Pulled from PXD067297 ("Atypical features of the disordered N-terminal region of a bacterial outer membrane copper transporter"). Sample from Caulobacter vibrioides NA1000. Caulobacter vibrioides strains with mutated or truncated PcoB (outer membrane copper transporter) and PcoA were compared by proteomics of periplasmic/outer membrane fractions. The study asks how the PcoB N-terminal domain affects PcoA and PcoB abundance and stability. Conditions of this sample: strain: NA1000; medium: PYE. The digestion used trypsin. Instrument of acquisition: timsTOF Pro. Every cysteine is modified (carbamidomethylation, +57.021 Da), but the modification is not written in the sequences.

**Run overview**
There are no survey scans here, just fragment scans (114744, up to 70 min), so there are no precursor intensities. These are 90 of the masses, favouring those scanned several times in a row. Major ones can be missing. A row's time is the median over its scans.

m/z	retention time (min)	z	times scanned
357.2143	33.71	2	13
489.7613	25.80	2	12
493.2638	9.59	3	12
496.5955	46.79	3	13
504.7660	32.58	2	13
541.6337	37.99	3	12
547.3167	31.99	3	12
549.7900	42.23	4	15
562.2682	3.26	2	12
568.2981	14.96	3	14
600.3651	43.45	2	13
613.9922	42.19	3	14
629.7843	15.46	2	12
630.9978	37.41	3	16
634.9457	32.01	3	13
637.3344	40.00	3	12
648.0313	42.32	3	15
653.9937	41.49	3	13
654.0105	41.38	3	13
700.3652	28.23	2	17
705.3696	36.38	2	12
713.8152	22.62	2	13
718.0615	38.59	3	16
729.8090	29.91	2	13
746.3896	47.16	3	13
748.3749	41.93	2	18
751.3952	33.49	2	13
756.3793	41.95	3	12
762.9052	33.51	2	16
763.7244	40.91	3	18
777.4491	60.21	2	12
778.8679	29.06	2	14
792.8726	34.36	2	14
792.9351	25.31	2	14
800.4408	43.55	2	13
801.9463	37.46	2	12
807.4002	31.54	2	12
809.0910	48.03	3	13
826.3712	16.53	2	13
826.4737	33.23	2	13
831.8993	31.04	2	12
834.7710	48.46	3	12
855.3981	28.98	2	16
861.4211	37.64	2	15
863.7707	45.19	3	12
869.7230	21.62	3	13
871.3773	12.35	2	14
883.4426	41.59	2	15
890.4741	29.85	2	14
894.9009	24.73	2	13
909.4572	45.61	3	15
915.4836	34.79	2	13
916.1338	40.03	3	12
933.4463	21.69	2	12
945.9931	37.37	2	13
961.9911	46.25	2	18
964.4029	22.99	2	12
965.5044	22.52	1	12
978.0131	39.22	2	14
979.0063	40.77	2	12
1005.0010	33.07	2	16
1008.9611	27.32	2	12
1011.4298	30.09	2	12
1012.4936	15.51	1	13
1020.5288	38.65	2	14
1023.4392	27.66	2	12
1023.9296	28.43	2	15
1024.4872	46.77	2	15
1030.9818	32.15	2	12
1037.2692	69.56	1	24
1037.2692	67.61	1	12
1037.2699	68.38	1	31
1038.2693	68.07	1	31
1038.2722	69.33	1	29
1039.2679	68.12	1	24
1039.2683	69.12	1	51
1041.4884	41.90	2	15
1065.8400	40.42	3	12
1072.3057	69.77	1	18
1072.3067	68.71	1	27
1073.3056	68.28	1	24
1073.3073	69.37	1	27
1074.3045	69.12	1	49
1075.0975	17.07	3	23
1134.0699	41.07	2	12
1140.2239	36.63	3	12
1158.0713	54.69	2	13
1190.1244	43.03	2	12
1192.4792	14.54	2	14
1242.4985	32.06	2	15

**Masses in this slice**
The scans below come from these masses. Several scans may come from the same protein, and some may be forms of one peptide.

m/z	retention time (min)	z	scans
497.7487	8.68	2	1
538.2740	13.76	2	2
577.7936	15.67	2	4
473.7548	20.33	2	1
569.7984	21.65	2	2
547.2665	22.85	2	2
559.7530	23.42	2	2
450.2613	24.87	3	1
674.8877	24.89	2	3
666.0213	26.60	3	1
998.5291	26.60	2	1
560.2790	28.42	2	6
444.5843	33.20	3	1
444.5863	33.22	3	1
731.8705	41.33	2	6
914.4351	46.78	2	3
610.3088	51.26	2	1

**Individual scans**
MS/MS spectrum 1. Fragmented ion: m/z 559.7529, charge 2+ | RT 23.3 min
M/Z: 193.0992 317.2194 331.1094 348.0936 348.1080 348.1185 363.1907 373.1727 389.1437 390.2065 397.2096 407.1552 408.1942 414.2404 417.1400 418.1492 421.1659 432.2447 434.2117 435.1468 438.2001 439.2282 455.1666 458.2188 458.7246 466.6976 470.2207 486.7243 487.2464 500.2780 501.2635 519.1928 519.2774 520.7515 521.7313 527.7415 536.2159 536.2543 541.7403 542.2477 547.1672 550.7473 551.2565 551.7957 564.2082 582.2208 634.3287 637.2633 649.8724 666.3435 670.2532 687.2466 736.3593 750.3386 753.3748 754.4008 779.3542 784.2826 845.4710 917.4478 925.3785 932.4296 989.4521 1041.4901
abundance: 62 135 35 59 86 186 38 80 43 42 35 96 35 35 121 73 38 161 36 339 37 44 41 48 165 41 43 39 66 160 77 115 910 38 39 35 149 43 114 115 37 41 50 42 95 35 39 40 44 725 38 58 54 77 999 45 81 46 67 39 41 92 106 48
Identified fragments:
  317.2194 y3
  432.2447 y4
  519.2774 y5
  932.4296 y8
  989.4521 y9
  414.2404 y4-18
  501.2635 y5-18
  486.7243 y9-17^2
  582.2208 b5-18
  784.2826 b7-18
  550.7473 precursor-18^2
  373.1727 SDAV internal
Matches:
#1 EGYSYSDAVK | 0.99

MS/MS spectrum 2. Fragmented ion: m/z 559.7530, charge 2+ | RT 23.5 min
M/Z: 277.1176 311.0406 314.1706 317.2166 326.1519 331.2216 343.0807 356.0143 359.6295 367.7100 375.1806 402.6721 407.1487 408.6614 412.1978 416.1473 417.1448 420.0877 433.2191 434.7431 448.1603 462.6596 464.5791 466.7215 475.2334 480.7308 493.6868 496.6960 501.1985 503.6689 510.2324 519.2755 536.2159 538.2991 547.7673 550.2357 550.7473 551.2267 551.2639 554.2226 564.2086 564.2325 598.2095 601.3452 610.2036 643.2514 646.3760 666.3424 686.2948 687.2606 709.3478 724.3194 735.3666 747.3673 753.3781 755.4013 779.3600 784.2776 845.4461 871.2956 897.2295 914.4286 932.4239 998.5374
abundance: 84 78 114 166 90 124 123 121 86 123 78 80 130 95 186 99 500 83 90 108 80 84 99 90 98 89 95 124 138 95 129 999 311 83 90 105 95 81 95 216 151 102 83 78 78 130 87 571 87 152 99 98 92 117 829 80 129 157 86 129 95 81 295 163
Same precursor as scan 1 and at about the same time. Recurring here: that scan's y3, y5 and y8.
Identified fragments:
  317.2166 y3
  519.2755 y5
  932.4239 y8
  466.7215 y8^2
  687.2606 b6
  914.4286 y8-18
  784.2776 b7-18
  550.7473 precursor-18^2
  501.1985 YSYS internal
Matches:
#1 EGYSYSDAVK | 0.90

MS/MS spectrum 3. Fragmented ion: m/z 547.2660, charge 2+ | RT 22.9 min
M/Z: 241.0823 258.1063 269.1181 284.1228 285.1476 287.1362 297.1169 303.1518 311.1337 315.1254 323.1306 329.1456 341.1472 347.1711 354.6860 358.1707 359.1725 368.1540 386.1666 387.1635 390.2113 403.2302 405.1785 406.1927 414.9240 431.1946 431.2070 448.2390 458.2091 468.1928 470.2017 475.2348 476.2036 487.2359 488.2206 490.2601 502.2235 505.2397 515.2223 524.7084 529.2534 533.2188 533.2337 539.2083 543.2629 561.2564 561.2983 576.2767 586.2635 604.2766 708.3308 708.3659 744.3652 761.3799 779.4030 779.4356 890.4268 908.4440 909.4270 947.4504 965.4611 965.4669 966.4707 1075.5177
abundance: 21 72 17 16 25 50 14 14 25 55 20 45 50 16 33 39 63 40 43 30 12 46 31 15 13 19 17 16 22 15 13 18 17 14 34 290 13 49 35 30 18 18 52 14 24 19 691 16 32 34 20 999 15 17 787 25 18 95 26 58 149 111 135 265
Identified fragments:
  403.2302 y3
  490.2601 y4
  561.2983 y5
  708.3659 y6
  354.6860 y6^2
  779.4030 y7
  908.4440 y8
  965.4669 y9
  315.1254 b4
  386.1666 b5
  533.2337 b6
  604.2766 b7
  287.1362 y2-17
  890.4268 y8-18
  947.4504 y9-18
  297.1169 b4-18
  368.1540 b5-18
  515.2223 b6-18
  586.2635 b7-18
  358.1707 a5
  505.2397 a6
  576.2767 a7
  258.1063 AGE internal
  329.1456 AGEA internal
  405.1785 GEAF internal
  966.4707 y9+i
Matches:
#1 GAGEAFASVER | 0.99

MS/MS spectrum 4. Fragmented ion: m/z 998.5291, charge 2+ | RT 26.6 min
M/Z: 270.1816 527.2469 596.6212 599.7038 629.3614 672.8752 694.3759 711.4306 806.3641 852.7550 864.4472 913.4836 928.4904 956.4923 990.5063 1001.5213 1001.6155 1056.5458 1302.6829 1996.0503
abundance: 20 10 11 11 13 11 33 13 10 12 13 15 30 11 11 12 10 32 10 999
Identified fragments:
  694.3759 y6
  928.4904 y8
  1056.5458 y10
  913.4836 y17^2
  270.1816 b3
  1302.6829 b13
  1996.0503 precursor
Matches:
#1 AVVVQTENVGAPHPYTVSK | 0.90

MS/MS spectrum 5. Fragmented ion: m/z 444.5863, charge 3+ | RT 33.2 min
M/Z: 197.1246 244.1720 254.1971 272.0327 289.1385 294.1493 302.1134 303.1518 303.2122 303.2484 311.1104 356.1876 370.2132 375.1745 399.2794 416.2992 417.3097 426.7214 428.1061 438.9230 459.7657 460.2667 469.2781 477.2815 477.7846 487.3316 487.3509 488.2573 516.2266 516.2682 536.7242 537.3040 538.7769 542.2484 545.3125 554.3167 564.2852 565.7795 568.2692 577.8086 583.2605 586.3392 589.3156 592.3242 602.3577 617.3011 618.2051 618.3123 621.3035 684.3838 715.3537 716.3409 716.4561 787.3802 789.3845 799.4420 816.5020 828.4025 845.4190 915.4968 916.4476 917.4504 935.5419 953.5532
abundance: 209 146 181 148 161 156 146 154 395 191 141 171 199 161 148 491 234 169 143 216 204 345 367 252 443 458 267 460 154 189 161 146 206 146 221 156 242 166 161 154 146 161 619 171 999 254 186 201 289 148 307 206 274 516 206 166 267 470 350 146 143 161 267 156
Identified fragments:
  303.2122 y2
  416.2992 y3
  487.3316 y4
  244.1720 y4^2
  602.3577 y5
  816.5020 y7
  953.5532 y8
  477.2815 y8^2
  554.3167 y10^2
  617.3011 b6
  845.4190 b8
  916.4476 b9
  399.2794 y3-17
  935.5419 y8-18
  545.3125 y10-18^2
  828.4025 b8-17
  197.1246 a2
  917.4504 b9+i
Matches:
#1 [Gln->pyro-Glu]-QLGPHTLDALKR | 0.99

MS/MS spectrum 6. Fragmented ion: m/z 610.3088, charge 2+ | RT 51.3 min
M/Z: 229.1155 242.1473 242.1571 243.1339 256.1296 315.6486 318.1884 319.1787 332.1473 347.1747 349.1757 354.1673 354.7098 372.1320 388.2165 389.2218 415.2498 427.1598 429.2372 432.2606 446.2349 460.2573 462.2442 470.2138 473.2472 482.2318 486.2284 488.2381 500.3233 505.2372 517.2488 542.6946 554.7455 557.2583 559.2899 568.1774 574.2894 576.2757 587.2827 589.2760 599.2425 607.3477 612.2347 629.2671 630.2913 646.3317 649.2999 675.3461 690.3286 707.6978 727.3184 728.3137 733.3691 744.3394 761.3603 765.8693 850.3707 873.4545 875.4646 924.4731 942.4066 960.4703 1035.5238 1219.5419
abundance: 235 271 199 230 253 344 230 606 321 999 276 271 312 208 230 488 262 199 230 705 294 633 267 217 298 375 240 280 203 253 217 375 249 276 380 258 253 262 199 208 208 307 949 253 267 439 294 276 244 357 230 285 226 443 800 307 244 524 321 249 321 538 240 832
Identified fragments:
  388.2165 y3
  574.2894 y5
  873.4545 y7
  347.1747 b4
  460.2573 b5
  646.3317 b6
  761.3603 b7
  960.4703 b9
  243.1339 y2-17
  557.2583 y5-17
  319.1787 a4
  432.2606 a5
  733.3691 a7
  389.2218 AGFI internal
Matches:
#1 AAGFIWDAQQL | 0.99

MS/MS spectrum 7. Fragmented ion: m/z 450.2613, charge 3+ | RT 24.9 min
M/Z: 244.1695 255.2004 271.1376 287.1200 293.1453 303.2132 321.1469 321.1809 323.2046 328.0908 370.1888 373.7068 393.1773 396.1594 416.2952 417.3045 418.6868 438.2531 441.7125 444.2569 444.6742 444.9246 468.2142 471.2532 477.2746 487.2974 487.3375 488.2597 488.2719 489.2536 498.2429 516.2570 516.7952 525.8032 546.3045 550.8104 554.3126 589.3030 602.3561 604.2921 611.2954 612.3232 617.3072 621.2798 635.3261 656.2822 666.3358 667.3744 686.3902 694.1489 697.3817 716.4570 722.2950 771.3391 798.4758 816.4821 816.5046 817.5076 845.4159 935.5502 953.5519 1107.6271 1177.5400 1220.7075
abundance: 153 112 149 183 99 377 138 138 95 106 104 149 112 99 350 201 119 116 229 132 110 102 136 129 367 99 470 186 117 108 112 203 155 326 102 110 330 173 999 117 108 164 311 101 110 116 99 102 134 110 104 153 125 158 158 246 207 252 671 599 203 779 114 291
Compared with scan 5, the neutral mass is about 17.03 Da heavier. Recurring here: that scan's y3, y4, y4^2, y5, y7, y8, y8^2 and y10^2.
Identified fragments:
  303.2132 y2
  416.2952 y3
  487.3375 y4
  244.1695 y4^2
  602.3561 y5
  816.5046 y7
  953.5519 y8
  477.2746 y8^2
  525.8032 y9^2
  1107.6271 y10
  554.3126 y10^2
  1220.7075 y11
  798.4758 y7-18
  935.5502 y8-18
  516.7952 y9-18^2
  516.2570 b5-17
  617.3072 b6-17
  845.4159 b8-17
  444.2569 precursor-18^3
Matches:
#1 QLGPHTLDALKR | 0.99

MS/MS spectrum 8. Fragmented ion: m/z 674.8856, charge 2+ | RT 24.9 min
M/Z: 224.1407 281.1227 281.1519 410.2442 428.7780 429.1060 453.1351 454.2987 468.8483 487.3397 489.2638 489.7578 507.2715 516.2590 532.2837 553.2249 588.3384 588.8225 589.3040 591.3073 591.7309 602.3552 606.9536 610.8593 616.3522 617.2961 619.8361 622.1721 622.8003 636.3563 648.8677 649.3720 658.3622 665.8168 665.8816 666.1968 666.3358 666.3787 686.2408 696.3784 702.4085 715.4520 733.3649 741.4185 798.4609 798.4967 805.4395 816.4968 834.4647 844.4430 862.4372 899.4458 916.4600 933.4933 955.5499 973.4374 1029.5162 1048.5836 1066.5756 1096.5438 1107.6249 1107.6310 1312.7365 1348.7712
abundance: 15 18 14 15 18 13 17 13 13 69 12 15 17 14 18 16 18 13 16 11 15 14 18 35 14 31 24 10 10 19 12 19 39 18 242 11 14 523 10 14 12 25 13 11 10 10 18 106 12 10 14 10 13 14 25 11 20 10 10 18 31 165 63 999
The same neutral mass as scan 7, in a different charge state and at about the same time. The peaks in common include that scan's y4, y5, y7 and y10.
Identified fragments:
  487.3397 y4
  602.3552 y5
  715.4520 y6
  816.4968 y7
  1107.6249 y10
  610.8593 y11^2
  862.4372 b8
  933.4933 b9
  798.4967 y7-18
  224.1407 b2-18
  516.2590 b5-17
  617.2961 b6-17
  844.4430 b8-18
  916.4600 b9-17
  1029.5162 b10-17
  665.8816 precursor-18^2
  666.3787 precursor-17^2
  1348.7712 precursor
Matches:
#1 QLGPHTLDALKR | 0.99

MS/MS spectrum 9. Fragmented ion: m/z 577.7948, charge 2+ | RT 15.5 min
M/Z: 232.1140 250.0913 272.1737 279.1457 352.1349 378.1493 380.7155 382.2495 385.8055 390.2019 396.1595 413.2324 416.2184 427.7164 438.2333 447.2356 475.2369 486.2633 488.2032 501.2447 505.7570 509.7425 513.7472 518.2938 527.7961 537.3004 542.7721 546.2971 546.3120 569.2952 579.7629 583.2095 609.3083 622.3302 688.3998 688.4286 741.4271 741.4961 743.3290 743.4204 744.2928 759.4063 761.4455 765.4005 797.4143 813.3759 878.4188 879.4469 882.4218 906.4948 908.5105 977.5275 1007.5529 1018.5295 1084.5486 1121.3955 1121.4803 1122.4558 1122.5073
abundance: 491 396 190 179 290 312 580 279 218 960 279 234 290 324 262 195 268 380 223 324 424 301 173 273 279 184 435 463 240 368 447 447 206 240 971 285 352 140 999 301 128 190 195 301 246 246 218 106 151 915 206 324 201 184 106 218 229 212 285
Identified fragments:
  390.2019 y3
  518.2938 y4
  688.3998 y6
  906.4948 y8
  1007.5529 y9
  396.1595 b3
  765.4005 b7
  879.4469 b8
  741.4271 y7-18
  378.1493 b3-18
Matches:
#1 M[Oxidation]TFAGIKNEK | 0.99

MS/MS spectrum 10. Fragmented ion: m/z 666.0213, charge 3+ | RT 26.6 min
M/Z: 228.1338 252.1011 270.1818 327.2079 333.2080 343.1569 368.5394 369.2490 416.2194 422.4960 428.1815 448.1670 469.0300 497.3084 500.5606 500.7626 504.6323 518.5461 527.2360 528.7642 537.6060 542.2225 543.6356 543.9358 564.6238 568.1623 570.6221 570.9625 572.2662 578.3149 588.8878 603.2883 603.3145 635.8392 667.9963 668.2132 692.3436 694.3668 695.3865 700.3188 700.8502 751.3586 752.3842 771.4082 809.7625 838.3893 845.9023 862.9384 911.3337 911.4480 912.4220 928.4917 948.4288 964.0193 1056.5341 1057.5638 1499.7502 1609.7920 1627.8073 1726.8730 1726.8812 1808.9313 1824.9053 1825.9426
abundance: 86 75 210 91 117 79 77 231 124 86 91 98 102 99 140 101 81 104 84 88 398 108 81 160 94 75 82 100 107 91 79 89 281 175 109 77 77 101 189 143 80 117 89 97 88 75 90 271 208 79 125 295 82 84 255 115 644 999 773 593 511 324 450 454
The same neutral mass as scan 4, in a different charge state and at about the same time. Shared peaks include that scan's b3, y6, y8 and y10.
Identified fragments:
  333.2080 y3
  694.3668 y6
  416.2194 y7^2
  928.4917 y8
  1056.5341 y10
  578.3149 y11^2
  1499.7502 y14
  1627.8073 y15
  1726.8730 y16
  1825.9426 y17
  270.1818 b3
  369.2490 b4
  497.3084 b5
  911.4480 y8-17
  1609.7920 y15-18
  1808.9313 y17-17
  228.1338 VQ internal
Matches:
#1 AVVVQTENVGAPHPYTVSK | 0.99

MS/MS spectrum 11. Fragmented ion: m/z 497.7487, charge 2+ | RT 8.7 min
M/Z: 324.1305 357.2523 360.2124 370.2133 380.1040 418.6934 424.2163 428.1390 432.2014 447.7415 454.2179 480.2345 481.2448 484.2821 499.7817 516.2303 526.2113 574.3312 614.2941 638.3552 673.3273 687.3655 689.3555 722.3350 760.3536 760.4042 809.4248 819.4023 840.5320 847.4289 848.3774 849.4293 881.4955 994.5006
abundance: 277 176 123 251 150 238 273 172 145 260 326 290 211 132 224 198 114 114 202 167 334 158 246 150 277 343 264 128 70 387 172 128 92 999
Identified fragments:
  689.3555 y5
  760.4042 y6
  847.4289 y7
  424.2163 y7^2
  848.3774 b7
Matches:
#1 FSAQEREK | 0.75

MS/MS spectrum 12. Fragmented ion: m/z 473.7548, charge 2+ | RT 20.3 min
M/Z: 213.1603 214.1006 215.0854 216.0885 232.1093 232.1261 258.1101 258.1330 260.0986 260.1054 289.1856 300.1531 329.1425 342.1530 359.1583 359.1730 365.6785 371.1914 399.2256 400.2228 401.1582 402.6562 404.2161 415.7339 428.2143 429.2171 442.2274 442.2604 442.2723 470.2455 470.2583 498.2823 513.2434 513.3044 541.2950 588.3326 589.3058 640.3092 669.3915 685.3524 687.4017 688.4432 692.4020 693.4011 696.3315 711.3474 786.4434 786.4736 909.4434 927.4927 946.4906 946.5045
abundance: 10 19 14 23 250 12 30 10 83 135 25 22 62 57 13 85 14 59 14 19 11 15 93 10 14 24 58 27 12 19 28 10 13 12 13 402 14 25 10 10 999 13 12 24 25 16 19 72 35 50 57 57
Identified fragments:
  289.1856 y3
  404.2161 y4
  588.3326 y6
  687.4017 y7
  786.4736 y8
  260.1054 b2
  359.1730 b3
  669.3915 y7-18
  640.3092 b6-18
  711.3474 b7-18
  232.1093 a2
  946.5045 precursor
  213.1603 VI internal
  300.1531 IAD internal
  329.1425 ADAA internal
  371.1914 IADA internal
  399.2256 VIAD internal
Matches:
#1 CVVIADAAK | 0.99

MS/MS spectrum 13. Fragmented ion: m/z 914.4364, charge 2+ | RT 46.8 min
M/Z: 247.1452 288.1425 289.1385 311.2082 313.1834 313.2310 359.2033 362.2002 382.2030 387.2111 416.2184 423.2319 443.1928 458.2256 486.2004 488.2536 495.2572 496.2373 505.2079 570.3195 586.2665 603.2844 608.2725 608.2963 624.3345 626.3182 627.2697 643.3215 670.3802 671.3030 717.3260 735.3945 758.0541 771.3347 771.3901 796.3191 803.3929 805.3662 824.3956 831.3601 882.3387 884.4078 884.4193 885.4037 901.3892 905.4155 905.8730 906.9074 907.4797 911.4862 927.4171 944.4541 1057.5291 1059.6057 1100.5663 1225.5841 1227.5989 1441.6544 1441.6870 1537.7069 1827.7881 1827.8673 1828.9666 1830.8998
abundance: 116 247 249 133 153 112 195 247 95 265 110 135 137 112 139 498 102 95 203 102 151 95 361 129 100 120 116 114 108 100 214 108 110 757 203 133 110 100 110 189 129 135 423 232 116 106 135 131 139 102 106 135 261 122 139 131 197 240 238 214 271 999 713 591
Identified fragments:
  362.2002 y4
  608.2725 y6
  771.3347 y7
  884.4193 y8
  1225.5841 y12
  1441.6544 y14
  288.1425 b3
  387.2111 b4
  488.2536 b5
  603.2844 b6
  717.3260 b8
  831.3601 b9
  944.4541 b10
  1057.5291 b11
  1537.7069 b15
  927.4171 b10-17
  905.4155 precursor-18^2
  1827.8673 precursor
Matches:
#1 GMVVTDGGNLIYDMASGK | 0.99

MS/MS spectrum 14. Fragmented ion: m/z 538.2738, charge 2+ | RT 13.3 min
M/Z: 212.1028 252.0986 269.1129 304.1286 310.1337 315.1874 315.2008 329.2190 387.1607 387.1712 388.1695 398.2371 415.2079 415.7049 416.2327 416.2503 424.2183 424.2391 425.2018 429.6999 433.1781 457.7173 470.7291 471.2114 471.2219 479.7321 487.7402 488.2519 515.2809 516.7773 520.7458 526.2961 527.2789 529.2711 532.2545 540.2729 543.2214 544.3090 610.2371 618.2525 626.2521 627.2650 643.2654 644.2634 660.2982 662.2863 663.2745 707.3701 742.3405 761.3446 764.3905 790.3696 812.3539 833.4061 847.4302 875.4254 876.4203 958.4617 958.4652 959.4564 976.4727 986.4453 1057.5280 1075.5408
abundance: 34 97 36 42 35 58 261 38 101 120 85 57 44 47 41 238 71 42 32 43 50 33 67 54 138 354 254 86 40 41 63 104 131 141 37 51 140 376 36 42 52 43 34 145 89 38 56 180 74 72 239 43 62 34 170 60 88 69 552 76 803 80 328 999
Identified fragments:
  315.2008 y3
  416.2503 y4
  544.3090 y5
  707.3701 y6
  764.3905 y7
  847.4302 y8
  424.2183 y8^2
  976.4727 y9
  660.2982 b6
  761.3446 b7
  398.2371 y4-18
  526.2961 y5-18
  527.2789 y5-17
  415.7049 y8-17^2
  958.4617 y9-18
  479.7321 y9-18^2
  643.2654 b6-17
  529.2711 precursor-18^2
  1075.5408 precursor
  304.1286 T[Dehydrated]GY internal
Matches:
#1 VET[Dehydrated]GYQTPAK | 0.90

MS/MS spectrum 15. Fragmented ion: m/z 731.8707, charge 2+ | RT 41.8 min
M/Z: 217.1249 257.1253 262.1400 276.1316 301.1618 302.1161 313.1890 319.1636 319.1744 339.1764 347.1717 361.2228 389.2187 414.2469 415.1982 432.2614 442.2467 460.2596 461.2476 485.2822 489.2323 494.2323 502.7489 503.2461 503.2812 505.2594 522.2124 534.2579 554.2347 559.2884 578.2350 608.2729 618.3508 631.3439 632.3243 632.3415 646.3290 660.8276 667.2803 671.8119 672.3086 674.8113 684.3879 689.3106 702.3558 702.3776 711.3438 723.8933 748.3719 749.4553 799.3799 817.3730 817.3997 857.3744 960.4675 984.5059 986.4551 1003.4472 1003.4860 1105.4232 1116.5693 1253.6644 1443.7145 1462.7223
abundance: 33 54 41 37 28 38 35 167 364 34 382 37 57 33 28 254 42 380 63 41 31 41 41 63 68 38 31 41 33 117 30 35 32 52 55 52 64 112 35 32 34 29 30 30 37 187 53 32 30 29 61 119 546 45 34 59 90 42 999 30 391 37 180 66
Compared with scan 6, the neutral mass is about 243.12 Da heavier. Recurring here: that scan's b4, b5, b6 and b9. Shifted by that mass: scan 6's y3 to 631.3439 (y5 here), y5 to 817.3997 (y7 here), y7 to 1116.5693 (y9 here).
Identified fragments:
  262.1400 y2
  503.2812 y4
  631.3439 y5
  702.3776 y6
  817.3997 y7
  1003.4860 y8
  1116.5693 y9
  632.3243 y10^2
  660.8276 y11^2
  347.1717 b4
  460.2596 b5
  646.3290 b6
  960.4675 b9
  799.3799 y7-18
  986.4551 y8-17
  442.2467 b5-18
  319.1744 a4
  432.2614 a5
  257.1253 QQ internal
  302.1161 WD internal
  389.2187 AGFI internal
  415.1982 IWD internal
Matches:
#1 AAGFIWDAQQLDK | 0.99

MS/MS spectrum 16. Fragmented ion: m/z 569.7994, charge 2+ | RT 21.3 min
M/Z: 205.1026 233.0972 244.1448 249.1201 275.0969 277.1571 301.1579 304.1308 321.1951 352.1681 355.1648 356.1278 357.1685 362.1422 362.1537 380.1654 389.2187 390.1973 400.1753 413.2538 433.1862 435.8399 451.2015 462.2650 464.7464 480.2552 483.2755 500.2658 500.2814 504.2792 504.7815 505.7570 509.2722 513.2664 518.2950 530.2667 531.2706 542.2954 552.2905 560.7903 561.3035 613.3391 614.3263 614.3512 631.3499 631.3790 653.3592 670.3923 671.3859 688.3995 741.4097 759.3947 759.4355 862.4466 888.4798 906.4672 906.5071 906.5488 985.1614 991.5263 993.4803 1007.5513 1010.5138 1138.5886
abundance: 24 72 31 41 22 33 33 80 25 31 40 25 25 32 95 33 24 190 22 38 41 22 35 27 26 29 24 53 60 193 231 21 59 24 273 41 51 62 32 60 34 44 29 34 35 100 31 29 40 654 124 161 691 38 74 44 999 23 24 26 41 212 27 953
Compared with scan 9, this peptide measures about 15.99 Da lighter. Shared peaks include that scan's y3, y4, y6, y8 and y9. Shifted by that mass: that scan's b3 to 380.1654.
Identified fragments:
  390.1973 y3
  518.2950 y4
  631.3790 y5
  688.3995 y6
  759.4355 y7
  906.5071 y8
  1007.5513 y9
  504.2792 y9^2
  233.0972 b2
  380.1654 b3
  451.2015 b4
  500.2814 y4-18
  614.3512 y5-17
  670.3923 y6-18
  362.1537 b3-18
  433.1862 b4-18
  205.1026 a2
  352.1681 a3
  560.7903 precursor-18^2
  1138.5886 precursor
  389.2187 FAGI internal
  413.2538 GIKN internal
  504.7815 y9^2+i
Matches:
#1 MTFAGIKNEK | 0.99

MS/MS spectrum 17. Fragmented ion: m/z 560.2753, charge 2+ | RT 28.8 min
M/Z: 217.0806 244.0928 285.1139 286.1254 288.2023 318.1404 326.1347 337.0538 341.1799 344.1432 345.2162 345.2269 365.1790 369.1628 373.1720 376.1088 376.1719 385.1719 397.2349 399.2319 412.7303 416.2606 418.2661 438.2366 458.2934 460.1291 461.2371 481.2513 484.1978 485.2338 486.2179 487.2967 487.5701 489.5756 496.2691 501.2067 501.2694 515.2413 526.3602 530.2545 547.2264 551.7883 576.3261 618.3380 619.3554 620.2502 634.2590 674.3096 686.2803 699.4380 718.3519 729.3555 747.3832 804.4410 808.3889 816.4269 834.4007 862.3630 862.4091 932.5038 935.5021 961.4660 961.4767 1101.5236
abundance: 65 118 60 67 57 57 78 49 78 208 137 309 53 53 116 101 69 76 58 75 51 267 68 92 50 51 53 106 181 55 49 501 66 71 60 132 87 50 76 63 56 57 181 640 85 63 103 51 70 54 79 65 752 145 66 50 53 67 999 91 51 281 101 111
Identified fragments:
  288.2023 y2
  345.2269 y3
  416.2606 y4
  487.2967 y5
  618.3380 y6
  747.3832 y7
  862.4091 y8
  961.4767 y9
  373.1720 b4
  399.2319 y4-17
  484.1978 b5-18
  686.2803 b7-18
  326.1347 VDE-18 internal
  344.1432 VDE internal
Matches:
#1 ASVDEMAAGLR | 0.99

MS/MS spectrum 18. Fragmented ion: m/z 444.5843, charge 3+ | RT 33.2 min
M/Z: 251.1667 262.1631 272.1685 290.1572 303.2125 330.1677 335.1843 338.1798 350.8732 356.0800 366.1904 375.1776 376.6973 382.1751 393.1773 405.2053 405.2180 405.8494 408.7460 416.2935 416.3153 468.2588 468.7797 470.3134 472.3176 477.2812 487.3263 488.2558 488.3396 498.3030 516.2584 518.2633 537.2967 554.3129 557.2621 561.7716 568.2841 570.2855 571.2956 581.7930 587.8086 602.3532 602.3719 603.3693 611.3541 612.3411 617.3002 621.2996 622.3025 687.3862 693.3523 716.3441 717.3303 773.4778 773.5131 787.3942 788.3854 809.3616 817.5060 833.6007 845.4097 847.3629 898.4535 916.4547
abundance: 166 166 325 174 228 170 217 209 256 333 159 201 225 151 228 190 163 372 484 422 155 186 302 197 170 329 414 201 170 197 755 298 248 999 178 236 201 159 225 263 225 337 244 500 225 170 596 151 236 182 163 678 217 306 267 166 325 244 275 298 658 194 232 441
Same precursor as scan 5 and at about the same time. Shared peaks include scan 5's b8, b9, y2, y3, y4, y5, y8^2 and y10^2.
Identified fragments:
  303.2125 y2
  416.2935 y3
  487.3263 y4
  602.3532 y5
  408.7460 y7^2
  477.2812 y8^2
  350.8732 y9^3
  554.3129 y10^2
  516.2584 b5
  617.3002 b6
  845.4097 b8
  916.4547 b9
  470.3134 y4-17
  898.4535 b9-18
  488.2558 a5
Matches:
#1 [Gln->pyro-Glu]-QLGPHTLDALKR | 0.99

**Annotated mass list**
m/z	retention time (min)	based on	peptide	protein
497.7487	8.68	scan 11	FSAQEREK (uncertain)	Aldo-keto reductase family protein (A0A0H3C9H2), if the peptide is right
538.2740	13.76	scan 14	VET[Dehydrated]GYQTPAK	Cytochrome c (A0A0H3C7Q4)
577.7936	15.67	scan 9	M[Oxidation]TFAGIKNEK	Cytochrome c (A0A0H3C7Q4)
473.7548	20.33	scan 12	CVVIADAAK	rpiA
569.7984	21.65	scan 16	MTFAGIKNEK	Cytochrome c (A0A0H3C7Q4)
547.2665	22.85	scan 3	GAGEAFASVER	Aldo-keto reductase family protein (A0A0H3C9H2)
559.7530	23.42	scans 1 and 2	EGYSYSDAVK	a variant or close relative of Cytochrome c (A0A0H3C7Q4)
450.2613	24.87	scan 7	QLGPHTLDALKR	Aldo-keto reductase family protein (A0A0H3C9H2)
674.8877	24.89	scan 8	QLGPHTLDALKR	Aldo-keto reductase family protein (A0A0H3C9H2)
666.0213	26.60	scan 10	AVVVQTENVGAPHPYTVSK	Tryptophan halogenase superfamily protein (A0A0H3C756)
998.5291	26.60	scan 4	AVVVQTENVGAPHPYTVSK	Tryptophan halogenase superfamily protein (A0A0H3C756)
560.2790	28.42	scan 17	ASVDEMAAGLR	Glucosamine-6-phosphate deaminase (A0A0H3C5F8)
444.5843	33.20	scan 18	[Gln->pyro-Glu]-QLGPHTLDALKR	Aldo-keto reductase family protein (A0A0H3C9H2)
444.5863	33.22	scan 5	[Gln->pyro-Glu]-QLGPHTLDALKR	Aldo-keto reductase family protein (A0A0H3C9H2)
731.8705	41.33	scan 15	AAGFIWDAQQLDK	Cytochrome c (A0A0H3C7Q4)
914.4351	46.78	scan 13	GMVVTDGGNLIYDMASGK	rpiA
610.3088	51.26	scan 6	AAGFIWDAQQL	Cytochrome c (A0A0H3C7Q4)

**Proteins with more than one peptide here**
- Scans 1, 2, 6, 9, 14, 15 and 16: 5 peptides of Cytochrome c (CCNA_01268, A0A0H3C7Q4) or of its close relatives.
- Scans 3, 5, 7, 8 and 18: 2 peptides of Aldo-keto reductase family protein (CCNA_02590, A0A0H3C9H2). These scans cover residues 58-68 and 83-94 of its 296 residues. Scan 11 may belong here too.
- Scans 12 and 13: 2 peptides of Ribose-5-phosphate isomerase A (rpiA, B8GYT0). These scans cover residues 113-121 and 167-184 of its 227 residues.